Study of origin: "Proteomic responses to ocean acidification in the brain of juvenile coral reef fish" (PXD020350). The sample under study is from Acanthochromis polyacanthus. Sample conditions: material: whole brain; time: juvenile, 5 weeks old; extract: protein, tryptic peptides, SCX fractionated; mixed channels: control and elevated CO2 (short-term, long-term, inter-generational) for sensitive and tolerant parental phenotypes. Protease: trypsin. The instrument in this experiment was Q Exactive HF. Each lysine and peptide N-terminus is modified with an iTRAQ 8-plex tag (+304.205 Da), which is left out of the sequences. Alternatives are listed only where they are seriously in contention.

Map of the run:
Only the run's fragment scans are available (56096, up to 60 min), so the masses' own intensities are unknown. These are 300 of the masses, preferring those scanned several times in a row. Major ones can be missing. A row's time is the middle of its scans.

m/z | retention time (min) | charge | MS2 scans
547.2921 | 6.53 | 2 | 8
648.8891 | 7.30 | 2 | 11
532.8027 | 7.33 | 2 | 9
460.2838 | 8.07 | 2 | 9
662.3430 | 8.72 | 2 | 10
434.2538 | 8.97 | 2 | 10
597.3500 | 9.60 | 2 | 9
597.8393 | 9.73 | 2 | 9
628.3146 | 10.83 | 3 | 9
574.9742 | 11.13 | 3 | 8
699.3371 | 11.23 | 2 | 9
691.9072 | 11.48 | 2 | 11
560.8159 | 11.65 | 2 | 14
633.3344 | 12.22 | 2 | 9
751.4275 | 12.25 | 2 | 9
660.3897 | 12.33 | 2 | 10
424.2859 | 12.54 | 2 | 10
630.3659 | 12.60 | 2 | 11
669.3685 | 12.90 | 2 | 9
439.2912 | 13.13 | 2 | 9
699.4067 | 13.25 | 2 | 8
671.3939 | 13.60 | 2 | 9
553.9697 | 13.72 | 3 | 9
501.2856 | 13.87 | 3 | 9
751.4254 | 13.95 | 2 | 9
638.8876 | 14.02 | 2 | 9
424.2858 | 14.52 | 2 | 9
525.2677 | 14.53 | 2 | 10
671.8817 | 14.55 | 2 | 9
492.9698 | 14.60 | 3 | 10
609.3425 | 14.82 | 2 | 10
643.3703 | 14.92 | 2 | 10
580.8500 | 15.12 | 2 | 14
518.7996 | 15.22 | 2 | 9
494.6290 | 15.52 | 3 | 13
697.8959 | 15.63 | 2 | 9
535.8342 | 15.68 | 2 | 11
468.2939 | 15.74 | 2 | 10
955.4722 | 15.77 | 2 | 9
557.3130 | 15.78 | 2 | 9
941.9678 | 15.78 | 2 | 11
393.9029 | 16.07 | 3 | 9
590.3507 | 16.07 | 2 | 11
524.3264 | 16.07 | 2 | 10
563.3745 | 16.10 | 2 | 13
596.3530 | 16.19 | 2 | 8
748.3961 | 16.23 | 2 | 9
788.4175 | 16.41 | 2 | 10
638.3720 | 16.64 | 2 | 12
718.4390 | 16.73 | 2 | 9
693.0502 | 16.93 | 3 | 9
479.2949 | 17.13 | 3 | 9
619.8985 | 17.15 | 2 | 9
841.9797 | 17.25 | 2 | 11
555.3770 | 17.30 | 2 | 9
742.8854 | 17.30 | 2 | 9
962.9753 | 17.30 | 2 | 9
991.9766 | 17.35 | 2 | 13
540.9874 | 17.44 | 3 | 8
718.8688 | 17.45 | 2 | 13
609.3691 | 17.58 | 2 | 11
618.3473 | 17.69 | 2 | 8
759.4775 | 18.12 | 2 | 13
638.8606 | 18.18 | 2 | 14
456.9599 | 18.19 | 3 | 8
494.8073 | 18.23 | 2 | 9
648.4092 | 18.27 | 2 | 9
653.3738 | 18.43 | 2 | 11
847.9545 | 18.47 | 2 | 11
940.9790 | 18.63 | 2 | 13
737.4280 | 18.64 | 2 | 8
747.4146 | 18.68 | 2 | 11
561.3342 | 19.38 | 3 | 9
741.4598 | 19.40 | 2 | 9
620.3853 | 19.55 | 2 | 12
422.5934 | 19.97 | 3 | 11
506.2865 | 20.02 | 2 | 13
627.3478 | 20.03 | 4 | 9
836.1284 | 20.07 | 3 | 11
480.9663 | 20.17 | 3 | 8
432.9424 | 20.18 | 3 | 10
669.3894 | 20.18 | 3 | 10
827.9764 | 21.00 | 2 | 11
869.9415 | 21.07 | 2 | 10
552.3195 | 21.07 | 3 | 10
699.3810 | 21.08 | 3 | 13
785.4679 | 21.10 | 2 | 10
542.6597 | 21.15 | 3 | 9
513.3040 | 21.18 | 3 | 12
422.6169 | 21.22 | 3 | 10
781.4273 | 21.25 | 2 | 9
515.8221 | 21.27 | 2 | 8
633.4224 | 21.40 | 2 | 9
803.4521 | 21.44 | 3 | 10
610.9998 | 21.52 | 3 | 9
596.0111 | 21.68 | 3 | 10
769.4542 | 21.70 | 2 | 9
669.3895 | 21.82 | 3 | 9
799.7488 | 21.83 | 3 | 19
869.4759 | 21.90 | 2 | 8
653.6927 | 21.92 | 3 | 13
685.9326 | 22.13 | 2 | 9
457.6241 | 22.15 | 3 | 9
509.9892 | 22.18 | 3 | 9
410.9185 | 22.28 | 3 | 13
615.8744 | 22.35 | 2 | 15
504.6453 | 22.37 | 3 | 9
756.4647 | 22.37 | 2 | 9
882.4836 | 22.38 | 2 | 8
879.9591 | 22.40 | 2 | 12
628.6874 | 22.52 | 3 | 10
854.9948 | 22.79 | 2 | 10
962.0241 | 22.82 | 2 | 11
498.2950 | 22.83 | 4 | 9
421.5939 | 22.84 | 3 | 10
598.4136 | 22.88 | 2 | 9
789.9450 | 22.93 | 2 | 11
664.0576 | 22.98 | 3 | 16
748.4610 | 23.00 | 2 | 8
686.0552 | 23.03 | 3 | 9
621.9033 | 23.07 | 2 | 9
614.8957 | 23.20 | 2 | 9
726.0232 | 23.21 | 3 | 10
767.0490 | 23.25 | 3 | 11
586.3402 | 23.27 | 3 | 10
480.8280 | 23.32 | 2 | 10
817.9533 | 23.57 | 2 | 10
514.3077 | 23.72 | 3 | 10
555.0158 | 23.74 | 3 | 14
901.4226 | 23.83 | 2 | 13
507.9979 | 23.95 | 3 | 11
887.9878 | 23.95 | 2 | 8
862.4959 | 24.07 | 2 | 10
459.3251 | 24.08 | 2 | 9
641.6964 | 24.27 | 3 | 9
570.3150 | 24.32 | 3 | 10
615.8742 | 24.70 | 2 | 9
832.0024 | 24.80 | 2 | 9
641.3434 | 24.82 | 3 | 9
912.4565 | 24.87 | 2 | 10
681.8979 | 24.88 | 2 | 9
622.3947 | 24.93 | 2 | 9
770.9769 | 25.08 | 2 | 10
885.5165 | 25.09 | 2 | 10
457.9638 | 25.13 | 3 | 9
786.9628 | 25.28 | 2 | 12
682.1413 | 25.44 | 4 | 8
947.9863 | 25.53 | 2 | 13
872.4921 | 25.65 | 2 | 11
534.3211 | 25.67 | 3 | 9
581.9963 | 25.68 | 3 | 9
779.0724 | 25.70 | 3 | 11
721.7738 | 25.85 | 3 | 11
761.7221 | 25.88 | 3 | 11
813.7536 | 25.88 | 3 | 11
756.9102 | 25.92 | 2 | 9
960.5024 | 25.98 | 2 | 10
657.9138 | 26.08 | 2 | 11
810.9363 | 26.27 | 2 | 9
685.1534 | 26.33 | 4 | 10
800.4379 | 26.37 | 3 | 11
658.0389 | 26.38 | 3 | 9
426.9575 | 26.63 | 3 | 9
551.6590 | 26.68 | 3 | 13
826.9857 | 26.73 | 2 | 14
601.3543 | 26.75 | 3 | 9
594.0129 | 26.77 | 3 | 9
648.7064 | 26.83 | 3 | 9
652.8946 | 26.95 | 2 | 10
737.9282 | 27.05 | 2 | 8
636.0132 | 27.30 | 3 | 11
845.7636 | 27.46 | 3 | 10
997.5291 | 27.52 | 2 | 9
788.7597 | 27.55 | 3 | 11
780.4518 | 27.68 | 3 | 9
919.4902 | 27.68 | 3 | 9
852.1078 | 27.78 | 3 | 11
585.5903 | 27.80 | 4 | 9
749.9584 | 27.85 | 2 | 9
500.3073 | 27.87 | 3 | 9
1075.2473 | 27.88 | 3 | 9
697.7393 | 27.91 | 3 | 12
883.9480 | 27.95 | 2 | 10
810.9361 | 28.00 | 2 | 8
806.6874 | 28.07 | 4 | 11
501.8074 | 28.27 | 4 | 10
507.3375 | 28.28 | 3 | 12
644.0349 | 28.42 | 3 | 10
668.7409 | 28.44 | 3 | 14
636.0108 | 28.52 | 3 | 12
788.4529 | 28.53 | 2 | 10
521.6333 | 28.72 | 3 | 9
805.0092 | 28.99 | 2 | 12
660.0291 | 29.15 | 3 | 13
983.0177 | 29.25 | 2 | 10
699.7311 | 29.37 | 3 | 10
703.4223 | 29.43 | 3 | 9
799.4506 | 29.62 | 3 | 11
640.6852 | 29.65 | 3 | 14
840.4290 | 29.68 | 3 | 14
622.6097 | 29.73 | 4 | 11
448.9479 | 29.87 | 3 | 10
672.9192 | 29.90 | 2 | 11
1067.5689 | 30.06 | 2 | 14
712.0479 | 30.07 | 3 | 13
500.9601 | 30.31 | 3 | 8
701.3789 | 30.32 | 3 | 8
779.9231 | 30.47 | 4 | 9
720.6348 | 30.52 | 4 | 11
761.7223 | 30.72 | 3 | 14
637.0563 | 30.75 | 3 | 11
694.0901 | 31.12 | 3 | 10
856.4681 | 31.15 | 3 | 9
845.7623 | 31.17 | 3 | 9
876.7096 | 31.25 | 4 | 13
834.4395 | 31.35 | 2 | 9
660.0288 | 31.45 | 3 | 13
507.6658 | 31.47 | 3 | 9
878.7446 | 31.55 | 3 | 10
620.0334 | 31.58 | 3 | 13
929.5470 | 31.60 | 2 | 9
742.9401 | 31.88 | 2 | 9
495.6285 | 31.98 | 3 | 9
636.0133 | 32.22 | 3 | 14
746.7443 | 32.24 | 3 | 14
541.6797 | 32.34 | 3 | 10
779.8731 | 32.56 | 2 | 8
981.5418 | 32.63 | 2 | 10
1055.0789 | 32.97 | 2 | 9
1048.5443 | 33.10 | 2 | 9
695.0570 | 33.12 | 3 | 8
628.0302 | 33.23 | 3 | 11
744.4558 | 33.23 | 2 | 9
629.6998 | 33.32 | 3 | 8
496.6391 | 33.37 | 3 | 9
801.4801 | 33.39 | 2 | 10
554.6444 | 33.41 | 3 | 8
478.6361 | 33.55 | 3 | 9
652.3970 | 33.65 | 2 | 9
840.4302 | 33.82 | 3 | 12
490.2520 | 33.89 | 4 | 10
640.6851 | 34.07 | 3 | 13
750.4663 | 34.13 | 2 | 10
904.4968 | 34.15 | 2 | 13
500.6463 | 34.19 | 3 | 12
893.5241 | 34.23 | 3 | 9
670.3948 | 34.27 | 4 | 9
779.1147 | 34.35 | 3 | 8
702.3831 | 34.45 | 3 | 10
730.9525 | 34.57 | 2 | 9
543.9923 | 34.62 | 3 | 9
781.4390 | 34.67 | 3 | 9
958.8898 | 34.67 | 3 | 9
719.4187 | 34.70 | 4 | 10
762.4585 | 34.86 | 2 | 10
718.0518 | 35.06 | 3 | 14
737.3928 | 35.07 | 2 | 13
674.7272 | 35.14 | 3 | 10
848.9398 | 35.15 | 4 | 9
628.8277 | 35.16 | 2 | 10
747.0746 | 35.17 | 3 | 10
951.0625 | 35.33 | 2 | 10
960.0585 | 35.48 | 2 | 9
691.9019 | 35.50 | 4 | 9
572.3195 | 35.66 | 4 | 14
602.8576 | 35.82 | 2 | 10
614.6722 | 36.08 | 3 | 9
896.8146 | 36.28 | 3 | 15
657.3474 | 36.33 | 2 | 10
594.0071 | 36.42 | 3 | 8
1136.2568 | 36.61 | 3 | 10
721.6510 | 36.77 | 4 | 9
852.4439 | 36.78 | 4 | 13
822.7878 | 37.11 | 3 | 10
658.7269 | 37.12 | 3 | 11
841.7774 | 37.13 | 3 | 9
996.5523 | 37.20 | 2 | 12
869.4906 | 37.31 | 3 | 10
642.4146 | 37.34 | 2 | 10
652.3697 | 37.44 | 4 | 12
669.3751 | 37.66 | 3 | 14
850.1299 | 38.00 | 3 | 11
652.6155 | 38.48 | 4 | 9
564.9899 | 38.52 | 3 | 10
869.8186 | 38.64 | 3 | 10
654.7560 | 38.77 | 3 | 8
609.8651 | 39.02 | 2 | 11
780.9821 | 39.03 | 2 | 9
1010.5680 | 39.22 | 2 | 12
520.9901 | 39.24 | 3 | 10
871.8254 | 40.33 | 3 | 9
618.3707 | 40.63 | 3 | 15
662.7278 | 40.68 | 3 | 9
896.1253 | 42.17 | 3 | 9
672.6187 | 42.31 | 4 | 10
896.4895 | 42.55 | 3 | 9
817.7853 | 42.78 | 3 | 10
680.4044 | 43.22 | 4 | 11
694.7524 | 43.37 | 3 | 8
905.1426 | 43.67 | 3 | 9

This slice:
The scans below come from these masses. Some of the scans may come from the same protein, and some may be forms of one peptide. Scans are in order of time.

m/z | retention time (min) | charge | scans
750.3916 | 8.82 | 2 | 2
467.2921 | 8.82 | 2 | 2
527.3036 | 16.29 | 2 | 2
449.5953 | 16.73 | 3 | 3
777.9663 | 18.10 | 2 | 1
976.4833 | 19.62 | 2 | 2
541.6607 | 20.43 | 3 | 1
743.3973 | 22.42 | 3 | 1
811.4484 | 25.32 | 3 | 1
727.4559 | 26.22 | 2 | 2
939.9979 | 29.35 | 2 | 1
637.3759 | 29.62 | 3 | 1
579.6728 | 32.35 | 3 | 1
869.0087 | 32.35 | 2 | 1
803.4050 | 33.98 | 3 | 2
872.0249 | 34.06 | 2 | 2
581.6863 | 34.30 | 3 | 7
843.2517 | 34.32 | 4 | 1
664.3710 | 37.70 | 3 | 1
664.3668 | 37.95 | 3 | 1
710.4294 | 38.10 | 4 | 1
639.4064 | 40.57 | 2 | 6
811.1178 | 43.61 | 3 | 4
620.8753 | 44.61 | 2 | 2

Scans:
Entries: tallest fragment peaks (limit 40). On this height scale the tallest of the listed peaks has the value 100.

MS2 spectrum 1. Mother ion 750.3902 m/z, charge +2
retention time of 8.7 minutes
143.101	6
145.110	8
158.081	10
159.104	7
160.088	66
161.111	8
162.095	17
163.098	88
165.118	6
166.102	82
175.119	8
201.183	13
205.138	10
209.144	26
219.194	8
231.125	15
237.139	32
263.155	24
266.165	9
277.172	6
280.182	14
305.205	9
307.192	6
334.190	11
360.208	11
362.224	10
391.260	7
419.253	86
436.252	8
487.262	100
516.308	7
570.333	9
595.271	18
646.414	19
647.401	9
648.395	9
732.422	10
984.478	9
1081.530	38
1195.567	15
Suggested sequence: NPPPSTDPNTR (0.90)
Protein: Far upstream element-binding protein 3-like (A0A3Q1FG62)
Identified fragments: 175.119 is y1+, 391.260 is a1+, 419.253 is b1+, 487.262 is y4+, 516.308 is b2+, 595.271 is internal PPPSTD, 984.478 is y9+, 1081.530 is y10+

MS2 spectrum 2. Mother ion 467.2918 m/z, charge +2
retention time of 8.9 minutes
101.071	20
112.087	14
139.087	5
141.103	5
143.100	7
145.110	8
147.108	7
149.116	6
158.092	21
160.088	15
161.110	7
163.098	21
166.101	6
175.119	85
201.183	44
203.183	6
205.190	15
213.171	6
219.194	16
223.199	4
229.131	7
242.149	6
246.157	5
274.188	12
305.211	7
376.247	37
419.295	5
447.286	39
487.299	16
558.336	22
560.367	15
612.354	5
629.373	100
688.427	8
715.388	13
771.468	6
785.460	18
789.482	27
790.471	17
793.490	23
Suggested sequence: unidentified

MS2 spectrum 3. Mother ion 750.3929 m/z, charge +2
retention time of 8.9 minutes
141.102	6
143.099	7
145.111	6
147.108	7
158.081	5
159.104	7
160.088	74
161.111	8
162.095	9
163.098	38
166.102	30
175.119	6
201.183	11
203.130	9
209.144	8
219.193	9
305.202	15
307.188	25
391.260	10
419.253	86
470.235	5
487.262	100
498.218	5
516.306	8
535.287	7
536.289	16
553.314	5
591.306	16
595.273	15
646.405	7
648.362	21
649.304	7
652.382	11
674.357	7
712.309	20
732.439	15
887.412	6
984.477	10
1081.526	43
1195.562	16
Same precursor as scan 1 and at about the same time. The peaks in common include scan 1's b1+, b2+, y1+, y4+, y9+ and y10+.
Suggested sequence: NPPPSTDPNTR (0.99)
Protein: Far upstream element-binding protein 3-like (A0A3Q1FG62)
Identified fragments: 175.119 is y1+, 391.260 is a1+, 419.253 is b1+, 470.235 is y4-NH3+, 487.262 is y4+, 498.218 is internal PPSTD, 516.306 is b2+, 595.273 is internal PPPSTD, 887.412 is y8+, 984.477 is y9+, 1081.526 is y10+

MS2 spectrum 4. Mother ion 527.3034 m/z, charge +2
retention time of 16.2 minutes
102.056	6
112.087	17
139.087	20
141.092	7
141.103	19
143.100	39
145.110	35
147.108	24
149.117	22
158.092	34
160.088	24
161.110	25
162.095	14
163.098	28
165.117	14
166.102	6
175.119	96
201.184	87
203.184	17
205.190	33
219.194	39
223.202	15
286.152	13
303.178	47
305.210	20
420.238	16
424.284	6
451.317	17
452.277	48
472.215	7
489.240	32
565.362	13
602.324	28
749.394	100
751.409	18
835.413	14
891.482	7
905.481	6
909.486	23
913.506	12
Suggested sequence: FIGEGAR (0.95)
Protein: 26S proteasome regulatory subunit 8 (A0A3Q1FP47)
Identified fragments: 102.056 is imm. E, 112.087 is imm. R-NH3, 158.092 is y1-NH3+, 175.119 is y1+, 286.152 is y3-NH3+, 303.178 is y3+, 305.210 is tag ion, 424.284 is a1+, 452.277 is b1+, 472.215 is y5-NH3+, 489.240 is y5+, 565.362 is b2+, 602.324 is y6+

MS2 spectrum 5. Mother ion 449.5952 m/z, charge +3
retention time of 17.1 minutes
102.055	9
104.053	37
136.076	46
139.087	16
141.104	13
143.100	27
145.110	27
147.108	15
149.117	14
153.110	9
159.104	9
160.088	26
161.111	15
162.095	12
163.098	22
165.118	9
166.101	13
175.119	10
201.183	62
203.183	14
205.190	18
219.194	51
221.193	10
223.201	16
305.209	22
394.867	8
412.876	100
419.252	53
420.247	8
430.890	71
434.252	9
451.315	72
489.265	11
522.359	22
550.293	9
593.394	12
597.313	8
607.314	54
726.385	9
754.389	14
Suggested sequence: NMGFAAK (0.99)
Protein: Charged multivesicular body protein 4Bb (A0A3Q1GHR0)
Identified fragments: 104.053 is imm. M, 305.209 is tag ion, 419.252 is b1+, 451.315 is y1+, 522.359 is y2+, 550.293 is b2+, 593.394 is y3+, 607.314 is b3+, 726.385 is a4+, 754.389 is b4+

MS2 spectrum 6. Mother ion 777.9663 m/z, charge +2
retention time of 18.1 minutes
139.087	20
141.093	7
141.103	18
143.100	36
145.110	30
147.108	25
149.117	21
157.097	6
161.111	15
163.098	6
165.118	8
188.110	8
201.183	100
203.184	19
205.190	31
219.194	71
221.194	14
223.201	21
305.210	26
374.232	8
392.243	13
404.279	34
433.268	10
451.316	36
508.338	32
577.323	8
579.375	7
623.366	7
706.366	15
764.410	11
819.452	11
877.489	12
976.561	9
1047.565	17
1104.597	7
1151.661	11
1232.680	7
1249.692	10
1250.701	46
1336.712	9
Suggested sequence: VSGSELVQK (0.90)
Protein: 26S proteasome regulatory subunit 8 (A0A3Q1FP47)
Identified fragments: 305.210 is tag ion, 404.279 is b1+, 451.316 is y1+, 579.375 is y2+, 764.410 is b5+, 877.489 is b6+, 976.561 is b7+, 1151.661 is y8+
Probable second peptide in the scan: SGQELLDGK, charge 2, m/z 777.95; its peaks: 508.338 is y2+, 577.323 is b3+, 623.366 is y3+, 706.366 is b4+, 819.452 is b5+, 1047.565 is b7+

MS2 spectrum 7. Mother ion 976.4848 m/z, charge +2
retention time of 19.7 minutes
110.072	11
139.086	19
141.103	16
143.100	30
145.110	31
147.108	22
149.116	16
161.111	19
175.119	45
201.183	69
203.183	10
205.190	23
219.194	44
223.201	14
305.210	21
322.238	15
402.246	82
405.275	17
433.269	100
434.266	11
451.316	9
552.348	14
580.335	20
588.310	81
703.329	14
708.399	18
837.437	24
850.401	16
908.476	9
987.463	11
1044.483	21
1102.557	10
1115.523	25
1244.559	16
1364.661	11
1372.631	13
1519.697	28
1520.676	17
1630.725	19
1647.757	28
Suggested sequence: unassigned

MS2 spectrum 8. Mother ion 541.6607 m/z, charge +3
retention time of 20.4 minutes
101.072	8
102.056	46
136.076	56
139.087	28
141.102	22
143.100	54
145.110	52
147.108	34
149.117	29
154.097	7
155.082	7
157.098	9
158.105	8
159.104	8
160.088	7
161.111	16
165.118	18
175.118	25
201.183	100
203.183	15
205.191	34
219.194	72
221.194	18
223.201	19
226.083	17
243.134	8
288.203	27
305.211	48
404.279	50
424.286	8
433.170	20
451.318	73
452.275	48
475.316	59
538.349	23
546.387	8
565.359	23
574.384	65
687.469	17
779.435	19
Suggested sequence: VAVLENQNK (0.99)
Protein: cAMP responsive element binding protein 1 (A0A3Q1FT68)
Identified fragments: 101.072 is imm. Q, 102.056 is imm. E, 305.211 is tag ion, 404.279 is b1+, 451.318 is y1+, 475.316 is b2+, 546.387 is a3+, 565.359 is y2+, 574.384 is b3+, 687.469 is b4+

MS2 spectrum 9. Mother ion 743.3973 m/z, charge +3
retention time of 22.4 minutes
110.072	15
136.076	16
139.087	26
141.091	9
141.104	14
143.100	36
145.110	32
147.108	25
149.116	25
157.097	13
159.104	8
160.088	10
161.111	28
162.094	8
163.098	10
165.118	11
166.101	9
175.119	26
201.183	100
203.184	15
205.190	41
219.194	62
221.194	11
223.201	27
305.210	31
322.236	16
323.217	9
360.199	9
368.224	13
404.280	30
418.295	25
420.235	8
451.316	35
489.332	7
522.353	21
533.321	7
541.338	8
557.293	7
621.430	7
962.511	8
Suggested sequence: VHVTQEDFEM[Oxidation]AVAK (0.90)
Protein: 26S proteasome regulatory subunit 8 (A0A3Q1FP47)
Identified fragments: 110.072 is imm. H, 305.210 is tag ion, 404.280 is b1+, 451.316 is y1+, 522.353 is y2+, 541.338 is b2+, 557.293 is b7++

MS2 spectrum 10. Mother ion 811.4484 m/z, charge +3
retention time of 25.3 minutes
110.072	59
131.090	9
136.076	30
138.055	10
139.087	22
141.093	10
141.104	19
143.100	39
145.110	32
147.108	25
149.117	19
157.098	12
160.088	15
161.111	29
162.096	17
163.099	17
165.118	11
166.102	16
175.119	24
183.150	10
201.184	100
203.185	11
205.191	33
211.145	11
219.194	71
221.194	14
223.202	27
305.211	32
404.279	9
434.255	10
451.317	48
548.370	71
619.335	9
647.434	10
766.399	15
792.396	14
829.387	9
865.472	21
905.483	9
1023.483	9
Suggested sequence: AENFVHTEDEPIVVPK (0.90)
Protein: Protein spinster homolog 1 (A0A3Q1FE12)
Identified fragments: 110.072 is imm. H, 305.211 is tag ion, 451.317 is y1+, 548.370 is y2+, 619.335 is b3+, 647.434 is y3+, 766.399 is b4+, 865.472 is b5+

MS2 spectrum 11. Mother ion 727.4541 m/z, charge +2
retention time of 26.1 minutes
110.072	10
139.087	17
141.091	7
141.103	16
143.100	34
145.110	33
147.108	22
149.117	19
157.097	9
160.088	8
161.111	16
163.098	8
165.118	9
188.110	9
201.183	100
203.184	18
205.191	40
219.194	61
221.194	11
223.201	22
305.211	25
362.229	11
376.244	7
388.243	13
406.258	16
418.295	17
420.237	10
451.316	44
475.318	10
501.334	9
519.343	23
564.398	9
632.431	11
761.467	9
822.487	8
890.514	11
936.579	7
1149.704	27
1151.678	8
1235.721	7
Suggested sequence: TLIEELK (0.95)
Protein: cAMP responsive element binding protein 1 (A0A3Q1FT68)
Identified fragments: 305.211 is tag ion, 406.258 is b1+, 451.316 is y1+, 501.334 is b2-H2O+, 519.343 is b2+, 564.398 is y2+, 632.431 is b3+, 761.467 is b4+, 822.487 is y4+, 890.514 is b5+

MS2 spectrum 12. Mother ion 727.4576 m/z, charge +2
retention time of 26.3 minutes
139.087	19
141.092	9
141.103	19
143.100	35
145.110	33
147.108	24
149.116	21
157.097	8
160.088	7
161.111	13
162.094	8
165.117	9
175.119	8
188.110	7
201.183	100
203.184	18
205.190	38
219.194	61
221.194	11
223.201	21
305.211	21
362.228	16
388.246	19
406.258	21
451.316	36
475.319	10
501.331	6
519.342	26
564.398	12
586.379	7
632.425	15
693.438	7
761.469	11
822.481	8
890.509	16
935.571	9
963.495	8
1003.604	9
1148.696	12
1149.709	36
The same precursor as scan 11 and at about the same time. The peaks in common include scan 11's b1+, b2+, b3+, b4+, b5+, y1+, y2+ and y4+.
Suggested sequence: TLIEELK (0.99)
Protein: cAMP responsive element binding protein 1 (A0A3Q1FT68)
Identified fragments: 305.211 is tag ion, 406.258 is b1+, 451.316 is y1+, 501.331 is b2-H2O+, 519.342 is b2+, 564.398 is y2+, 632.425 is b3+, 693.438 is y3+, 761.469 is b4+, 822.481 is y4+, 890.509 is b5+, 935.571 is y5+, 1003.604 is b6+

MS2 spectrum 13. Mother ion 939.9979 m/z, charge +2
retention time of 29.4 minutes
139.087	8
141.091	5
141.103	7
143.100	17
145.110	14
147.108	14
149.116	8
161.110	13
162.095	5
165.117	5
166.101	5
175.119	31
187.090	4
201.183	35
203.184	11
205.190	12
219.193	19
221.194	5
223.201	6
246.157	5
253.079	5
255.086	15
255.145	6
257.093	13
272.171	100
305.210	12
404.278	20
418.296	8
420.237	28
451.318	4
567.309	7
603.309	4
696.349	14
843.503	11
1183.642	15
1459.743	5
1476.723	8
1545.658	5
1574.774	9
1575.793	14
Suggested sequence: DFEPQDLNVSVVGR (0.90)
Protein: Dehydrogenase/reductase SDR family member 12-like (A0A3Q1GS61)
Identified fragments: 175.119 is y1+, 305.210 is tag ion, 420.237 is b1+, 567.309 is b2+, 696.349 is b3+, 843.503 is y8+, 1183.642 is y11+, 1459.743 is y13+

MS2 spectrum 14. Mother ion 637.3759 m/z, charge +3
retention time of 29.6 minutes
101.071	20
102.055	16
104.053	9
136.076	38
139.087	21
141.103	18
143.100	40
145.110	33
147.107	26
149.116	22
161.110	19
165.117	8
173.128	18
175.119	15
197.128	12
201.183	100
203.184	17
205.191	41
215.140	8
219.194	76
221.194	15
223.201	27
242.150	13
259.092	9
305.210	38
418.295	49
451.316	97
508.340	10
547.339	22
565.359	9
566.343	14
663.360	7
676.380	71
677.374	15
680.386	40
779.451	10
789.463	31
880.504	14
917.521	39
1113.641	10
Suggested sequence: IEELQLTVNDK (0.99)
Protein: 26S proteasome regulatory subunit 8 (A0A3Q1FP47)
Identified fragments: 101.071 is imm. Q, 102.055 is imm. E, 305.210 is tag ion, 418.295 is b1+, 451.316 is y1+, 547.339 is b2+, 566.343 is y2+, 663.360 is y3-NH3+, 676.380 is b3+, 680.386 is y3+, 779.451 is y4+, 789.463 is b4+, 880.504 is y5+, 917.521 is b5+, 1113.641 is b7-H2O+

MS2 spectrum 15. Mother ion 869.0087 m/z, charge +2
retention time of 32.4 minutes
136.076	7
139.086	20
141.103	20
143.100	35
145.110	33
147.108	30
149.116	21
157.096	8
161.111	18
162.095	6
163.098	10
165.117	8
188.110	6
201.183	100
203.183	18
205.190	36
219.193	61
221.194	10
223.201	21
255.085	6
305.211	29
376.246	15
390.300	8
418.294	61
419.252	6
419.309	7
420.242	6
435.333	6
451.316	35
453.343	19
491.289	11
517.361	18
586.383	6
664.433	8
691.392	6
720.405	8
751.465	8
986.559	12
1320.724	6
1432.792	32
Suggested sequence: LVFSPFYQK (0.99)
Protein: T-complex 11, testis-specific-like 1 (A0A3Q1EV85)
Identified fragments: 136.076 is imm. Y, 305.211 is tag ion, 390.300 is a1+, 418.294 is b1+, 451.316 is y1+, 517.361 is b2+, 664.433 is b3+, 751.465 is b4+, 986.559 is y5+

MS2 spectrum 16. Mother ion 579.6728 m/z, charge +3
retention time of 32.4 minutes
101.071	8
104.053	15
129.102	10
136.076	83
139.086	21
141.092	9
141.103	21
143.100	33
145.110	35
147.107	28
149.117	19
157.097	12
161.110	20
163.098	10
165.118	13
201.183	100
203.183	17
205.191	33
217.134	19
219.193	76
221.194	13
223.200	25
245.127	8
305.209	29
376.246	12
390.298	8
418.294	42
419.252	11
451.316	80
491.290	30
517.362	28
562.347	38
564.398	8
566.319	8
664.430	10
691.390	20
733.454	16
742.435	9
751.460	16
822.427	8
The same neutral mass as scan 15, in a different charge state and at about the same time. The peaks in common include that scan's b1+, b2+, b3+, b4+ and y1+.
Suggested sequence: LVFSPFYQK (0.90)
Protein: T-complex 11, testis-specific-like 1 (A0A3Q1EV85)
Identified fragments: 101.071 is imm. Q, 136.076 is imm. Y, 305.209 is tag ion, 390.298 is a1+, 418.294 is b1+, 451.316 is y1+, 517.362 is b2+, 562.347 is y2-NH3+, 664.430 is b3+, 733.454 is b4-H2O+, 742.435 is y3+, 751.460 is b4+

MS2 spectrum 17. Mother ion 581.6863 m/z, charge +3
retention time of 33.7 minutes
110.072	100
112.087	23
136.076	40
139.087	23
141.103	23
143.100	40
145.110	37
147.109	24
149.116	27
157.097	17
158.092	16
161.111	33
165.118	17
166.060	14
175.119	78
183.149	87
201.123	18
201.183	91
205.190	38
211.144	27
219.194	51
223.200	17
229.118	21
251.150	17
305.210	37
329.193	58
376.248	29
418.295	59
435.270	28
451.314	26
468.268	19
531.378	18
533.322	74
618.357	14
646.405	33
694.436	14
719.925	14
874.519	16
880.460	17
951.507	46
Suggested sequence: IDILDSALLRPGR (0.99)
Protein: 26S proteasome regulatory subunit 8 (A0A3Q1FP47)
Identified fragments: 112.087 is imm. R-NH3, 158.092 is y1-NH3+, 175.119 is y1+, 305.210 is tag ion, 329.193 is y3+, 418.295 is b1+, 435.270 is y8++, 468.268 is y4-NH3+, 533.322 is b2+, 646.405 is b3+, 694.436 is y6-NH3+, 874.519 is b5+

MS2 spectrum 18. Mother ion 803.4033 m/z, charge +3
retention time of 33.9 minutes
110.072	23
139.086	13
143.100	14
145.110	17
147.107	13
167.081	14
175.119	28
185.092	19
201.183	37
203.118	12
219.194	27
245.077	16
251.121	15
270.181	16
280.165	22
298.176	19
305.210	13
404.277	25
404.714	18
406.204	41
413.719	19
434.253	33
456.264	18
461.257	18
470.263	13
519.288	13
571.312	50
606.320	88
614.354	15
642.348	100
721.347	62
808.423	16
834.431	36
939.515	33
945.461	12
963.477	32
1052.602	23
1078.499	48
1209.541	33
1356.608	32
Suggested sequence: EHAPSIIFMDEIDSIGSSR (0.99)
Protein: 26S proteasome regulatory subunit 8 (A0A3Q1FP47)
Identified fragments: 110.072 is imm. H, 167.081 is internal PS-H2O, 175.119 is y1+, 185.092 is internal PS, 245.077 is internal DE, 280.165 is internal PSI-H2O, 298.176 is internal PSI, 305.210 is tag ion, 404.714 is b5-H2O++, 406.204 is y4+, 413.719 is b5++, 434.253 is b1+, 461.257 is b6-H2O++, 470.263 is b6++, 519.288 is y5+, 571.312 is b2+, 606.320 is y6+, 614.354 is a3+, 642.348 is b3+, 721.347 is y7+, 808.423 is b5-H2O+, 834.431 is y8+, 939.515 is b6+, 945.461 is b14++, 963.477 is y9+, 1052.602 is b7+, 1078.499 is y10+, 1209.541 is y11+, 1356.608 is y12+

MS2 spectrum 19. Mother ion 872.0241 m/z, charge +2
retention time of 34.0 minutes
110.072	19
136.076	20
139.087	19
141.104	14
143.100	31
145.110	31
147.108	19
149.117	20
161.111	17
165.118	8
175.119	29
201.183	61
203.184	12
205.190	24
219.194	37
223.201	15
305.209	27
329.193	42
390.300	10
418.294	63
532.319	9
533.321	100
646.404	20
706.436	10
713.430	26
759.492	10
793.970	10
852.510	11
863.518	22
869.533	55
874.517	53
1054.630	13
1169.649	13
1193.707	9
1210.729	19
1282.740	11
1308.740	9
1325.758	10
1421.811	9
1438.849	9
The same neutral mass as scan 17, in a different charge state and at about the same time. Shared peaks include scan 17's b1+, b2+, b3+, b5+, y1+ and y3+.
Suggested sequence: IDILDSALLRPGR (0.99)
Protein: 26S proteasome regulatory subunit 8 (A0A3Q1FP47)
Identified fragments: 175.119 is y1+, 329.193 is y3+, 390.300 is a1+, 418.294 is b1+, 533.321 is b2+, 646.404 is b3+, 759.492 is b4+, 852.510 is y8-NH3+, 863.518 is precursor-NH3++, 869.533 is y8+, 874.517 is b5+, 1193.707 is y11-NH3+, 1210.729 is y11+, 1308.740 is y12-NH3+, 1325.758 is y12+

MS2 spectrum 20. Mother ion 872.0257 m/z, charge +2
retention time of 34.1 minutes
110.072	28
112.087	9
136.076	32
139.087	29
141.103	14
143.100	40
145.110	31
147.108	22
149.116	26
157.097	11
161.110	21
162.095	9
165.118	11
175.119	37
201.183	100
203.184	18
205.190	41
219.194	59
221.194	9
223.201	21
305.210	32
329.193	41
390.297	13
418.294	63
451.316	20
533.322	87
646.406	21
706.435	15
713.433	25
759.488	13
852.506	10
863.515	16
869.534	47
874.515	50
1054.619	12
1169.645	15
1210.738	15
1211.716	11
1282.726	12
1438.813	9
Same neutral mass as scan 17, in a different charge state and at about the same time. Shared peaks include that scan's b1+, b2+, b3+, b5+, y1+ and y3+.
Suggested sequence: IDILDSALLRPGR (0.99)
Protein: 26S proteasome regulatory subunit 8 (A0A3Q1FP47)
Identified fragments: 112.087 is imm. R-NH3, 175.119 is y1+, 305.210 is tag ion, 329.193 is y3+, 390.297 is a1+, 418.294 is b1+, 533.322 is b2+, 646.406 is b3+, 759.488 is b4+, 852.506 is y8-NH3+, 863.515 is precursor-NH3++, 869.534 is y8+, 874.515 is b5+, 1210.738 is y11+

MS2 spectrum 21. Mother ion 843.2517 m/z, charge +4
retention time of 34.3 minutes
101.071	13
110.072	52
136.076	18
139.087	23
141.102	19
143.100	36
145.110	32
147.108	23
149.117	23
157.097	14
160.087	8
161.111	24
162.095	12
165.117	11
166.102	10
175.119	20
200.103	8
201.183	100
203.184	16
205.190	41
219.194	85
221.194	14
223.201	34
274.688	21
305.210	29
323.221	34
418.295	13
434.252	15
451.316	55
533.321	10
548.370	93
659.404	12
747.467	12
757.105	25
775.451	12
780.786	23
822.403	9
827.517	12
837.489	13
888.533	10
Suggested sequence: EVIELPVKHPELFEALGIAQPK (0.99)
Protein: 26S proteasome regulatory subunit 8 (A0A3Q1FP47)
Identified fragments: 101.071 is imm. Q, 110.072 is imm. H, 274.688 is y2++, 305.210 is tag ion, 434.252 is b1+, 451.316 is y1+, 533.321 is b2+, 548.370 is y2+, 659.404 is y3-NH3+, 747.467 is y4+, 757.105 is b14+++, 775.451 is b4+, 780.786 is b15+++, 827.517 is b9++, 837.489 is b17+++, 888.533 is b5+

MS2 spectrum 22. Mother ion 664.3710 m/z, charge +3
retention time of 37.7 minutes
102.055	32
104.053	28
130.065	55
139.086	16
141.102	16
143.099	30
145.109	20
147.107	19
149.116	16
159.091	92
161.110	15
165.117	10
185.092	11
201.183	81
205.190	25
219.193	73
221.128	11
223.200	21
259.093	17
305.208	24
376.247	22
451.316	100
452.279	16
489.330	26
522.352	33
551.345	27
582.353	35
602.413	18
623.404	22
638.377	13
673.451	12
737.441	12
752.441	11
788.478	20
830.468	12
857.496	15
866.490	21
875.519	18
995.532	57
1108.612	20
Suggested sequence: FVSVEELMETAK (0.99)
Protein: T-complex 11, testis-specific-like 1 (A0A3Q1EV85)
Identified fragments: 102.055 is imm. E, 104.053 is imm. M, 305.208 is tag ion, 451.316 is y1+, 452.279 is b1+, 522.352 is y2+, 551.345 is b2+, 623.404 is y3+, 638.377 is b3+, 737.441 is b4+, 752.441 is y4+, 866.490 is b5+, 995.532 is b6+, 1108.612 is b7+

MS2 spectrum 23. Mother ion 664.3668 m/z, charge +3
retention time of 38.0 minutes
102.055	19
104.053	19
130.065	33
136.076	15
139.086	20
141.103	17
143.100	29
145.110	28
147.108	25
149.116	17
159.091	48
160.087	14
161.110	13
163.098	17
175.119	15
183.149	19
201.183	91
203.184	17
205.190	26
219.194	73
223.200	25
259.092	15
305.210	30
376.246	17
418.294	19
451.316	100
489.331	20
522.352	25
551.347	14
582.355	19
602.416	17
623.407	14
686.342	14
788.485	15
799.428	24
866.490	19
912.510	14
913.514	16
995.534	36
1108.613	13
Same precursor as scan 22 and at about the same time. Shared peaks include that scan's b2+, b5+, b6+, b7+, y1+ and y2+.
Suggested sequence: FVSVEELMETAK (0.99)
Protein: T-complex 11, testis-specific-like 1 (A0A3Q1EV85)
Identified fragments: 102.055 is imm. E, 104.053 is imm. M, 305.210 is tag ion, 451.316 is y1+, 522.352 is y2+, 551.347 is b2+, 866.490 is b5+, 995.534 is b6+, 1108.613 is b7+

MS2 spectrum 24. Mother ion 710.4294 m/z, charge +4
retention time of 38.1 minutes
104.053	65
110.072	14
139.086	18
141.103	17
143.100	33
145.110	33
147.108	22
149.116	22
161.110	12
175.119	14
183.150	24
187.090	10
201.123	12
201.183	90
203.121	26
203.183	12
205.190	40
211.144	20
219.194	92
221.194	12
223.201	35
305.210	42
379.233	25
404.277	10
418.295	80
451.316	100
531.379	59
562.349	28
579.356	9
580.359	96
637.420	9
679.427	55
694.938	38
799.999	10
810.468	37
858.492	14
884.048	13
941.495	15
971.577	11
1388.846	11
Suggested sequence: ILPNKVDPLVSLMMVEK (0.99)
Protein: 26S proteasome regulatory subunit 8 (A0A3Q1FP47)
Identified fragments: 104.053 is imm. M, 183.150 is internal LP-CO, 201.123 is internal SL, 211.144 is internal LP, 305.210 is tag ion, 418.295 is b1+, 451.316 is y1+, 531.379 is b2+, 562.349 is y2-H2O+, 580.359 is y2+, 637.420 is b6++, 679.427 is y3+, 694.938 is b7++, 799.999 is b9++, 810.468 is y4+, 858.492 is internal PNKVD, 884.048 is b11-H2O++

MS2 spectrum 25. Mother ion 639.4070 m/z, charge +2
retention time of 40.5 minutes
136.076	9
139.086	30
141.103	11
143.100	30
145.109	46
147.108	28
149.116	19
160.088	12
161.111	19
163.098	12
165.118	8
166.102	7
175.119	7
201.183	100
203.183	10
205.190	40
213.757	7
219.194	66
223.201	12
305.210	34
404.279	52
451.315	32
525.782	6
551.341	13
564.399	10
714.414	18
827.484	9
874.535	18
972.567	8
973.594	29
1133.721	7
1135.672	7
Suggested sequence: none found

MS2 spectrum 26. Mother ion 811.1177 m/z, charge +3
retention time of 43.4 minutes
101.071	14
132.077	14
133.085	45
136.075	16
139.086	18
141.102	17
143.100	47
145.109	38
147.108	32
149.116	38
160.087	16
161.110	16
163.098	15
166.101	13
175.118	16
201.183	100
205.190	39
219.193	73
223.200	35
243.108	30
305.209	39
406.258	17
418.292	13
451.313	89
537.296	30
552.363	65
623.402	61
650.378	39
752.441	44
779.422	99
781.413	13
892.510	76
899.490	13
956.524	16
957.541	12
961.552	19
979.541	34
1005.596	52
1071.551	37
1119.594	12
Suggested sequence: TMLELLNQLDGFEATK (0.99)
Protein: 26S proteasome regulatory subunit 8 (A0A3Q1FP47)
Identified fragments: 101.071 is imm. Q, 243.108 is internal NQ, 305.209 is tag ion, 406.258 is b1+, 451.313 is y1+, 537.296 is b2+, 552.363 is y2+, 623.402 is y3+, 650.378 is b3+, 752.441 is y4+, 779.422 is b4+, 892.510 is b5+, 899.490 is y5+, 956.524 is y6+, 1005.596 is b6+, 1071.551 is y7+

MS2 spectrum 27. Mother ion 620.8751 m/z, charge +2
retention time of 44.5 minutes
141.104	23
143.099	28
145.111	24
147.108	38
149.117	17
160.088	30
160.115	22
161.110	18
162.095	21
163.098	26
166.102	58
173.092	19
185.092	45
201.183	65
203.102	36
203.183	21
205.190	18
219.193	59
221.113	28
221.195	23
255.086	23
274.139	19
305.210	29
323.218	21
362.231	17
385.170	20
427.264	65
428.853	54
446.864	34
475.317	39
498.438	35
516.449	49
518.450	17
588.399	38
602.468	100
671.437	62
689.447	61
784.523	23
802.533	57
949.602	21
Suggested sequence: GLLTLFATT (0.99)
Protein: Dolichol-phosphate mannosyltransferase subunit 1 (A0A3Q1GSJ7)
Identified fragments: 203.102 is y2-H2O+, 221.113 is y2+, 274.139 is y3-H2O+, 305.210 is tag ion, 362.231 is b1+, 475.317 is b2+, 588.399 is b3+, 671.437 is b4-H2O+, 689.447 is b4+, 784.523 is b5-H2O+, 802.533 is b5+, 949.602 is b6+

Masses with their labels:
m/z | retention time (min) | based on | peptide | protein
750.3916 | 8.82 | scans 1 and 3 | NPPPSTDPNTR | Far upstream element-binding protein 3-like (A0A3Q1FG62)
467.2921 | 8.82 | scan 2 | unassigned | -
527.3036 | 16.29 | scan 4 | FIGEGAR | 26S proteasome regulatory subunit 8 (A0A3Q1FP47)
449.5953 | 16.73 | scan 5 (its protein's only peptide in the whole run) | NMGFAAK | Charged multivesicular body protein 4Bb (A0A3Q1GHR0) (rests on one peptide)
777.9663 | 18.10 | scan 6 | VSGSELVQK | 26S proteasome regulatory subunit 8 (A0A3Q1FP47)
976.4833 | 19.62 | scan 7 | unassigned | -
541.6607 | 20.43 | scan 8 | VAVLENQNK | cAMP responsive element binding protein 1 (A0A3Q1FT68)
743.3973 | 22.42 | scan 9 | VHVTQEDFEM[Oxidation]AVAK | 26S proteasome regulatory subunit 8 (A0A3Q1FP47)
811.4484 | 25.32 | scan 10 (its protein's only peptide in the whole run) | AENFVHTEDEPIVVPK | Protein spinster homolog 1 (A0A3Q1FE12) (rests on one peptide)
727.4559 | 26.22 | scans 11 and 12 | TLIEELK | cAMP responsive element binding protein 1 (A0A3Q1FT68)
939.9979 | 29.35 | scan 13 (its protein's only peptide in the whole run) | DFEPQDLNVSVVGR | Dehydrogenase/reductase SDR family member 12-like (A0A3Q1GS61) (rests on one peptide)
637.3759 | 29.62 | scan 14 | IEELQLTVNDK | 26S proteasome regulatory subunit 8 (A0A3Q1FP47)
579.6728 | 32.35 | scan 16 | LVFSPFYQK | T-complex 11, testis-specific-like 1 (A0A3Q1EV85)
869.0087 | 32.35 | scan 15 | LVFSPFYQK | T-complex 11, testis-specific-like 1 (A0A3Q1EV85)
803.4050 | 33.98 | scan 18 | EHAPSIIFMDEIDSIGSSR | 26S proteasome regulatory subunit 8 (A0A3Q1FP47)
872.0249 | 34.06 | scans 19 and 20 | IDILDSALLRPGR | 26S proteasome regulatory subunit 8 (A0A3Q1FP47)
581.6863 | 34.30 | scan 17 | IDILDSALLRPGR | 26S proteasome regulatory subunit 8 (A0A3Q1FP47)
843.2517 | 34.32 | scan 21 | EVIELPVKHPELFEALGIAQPK | 26S proteasome regulatory subunit 8 (A0A3Q1FP47)
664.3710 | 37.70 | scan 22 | FVSVEELMETAK | T-complex 11, testis-specific-like 1 (A0A3Q1EV85)
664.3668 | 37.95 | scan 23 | FVSVEELMETAK | T-complex 11, testis-specific-like 1 (A0A3Q1EV85)
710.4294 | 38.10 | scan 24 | ILPNKVDPLVSLMMVEK | 26S proteasome regulatory subunit 8 (A0A3Q1FP47)
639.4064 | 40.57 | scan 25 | unassigned | -
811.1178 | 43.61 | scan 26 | TMLELLNQLDGFEATK | 26S proteasome regulatory subunit 8 (A0A3Q1FP47)
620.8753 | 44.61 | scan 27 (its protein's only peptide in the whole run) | GLLTLFATT | Dolichol-phosphate mannosyltransferase subunit 1 (A0A3Q1GSJ7) (rests on one peptide)

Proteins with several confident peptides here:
- Scans 4, 6, 9, 14, 17, 18, 19, 20, 21, 24 and 26: 9 peptides of 26S proteasome regulatory subunit 8 (A0A3Q1FP47). These scans cover residues 28-38, 126-142, 163-184, 214-229, 240-258, 272-287, 298-310 and 376-389 of its 406 residues.
- Scans 8, 11 and 12: 2 peptides of cAMP responsive element binding protein 1 (A0A3Q1FT68). These scans cover residues 313-328 of its 339 residues.
- Scans 15, 16, 22 and 23: 2 peptides of T-complex 11, testis-specific-like 1 (A0A3Q1EV85). These scans cover residues 52-63 and 476-484 of its 500 residues.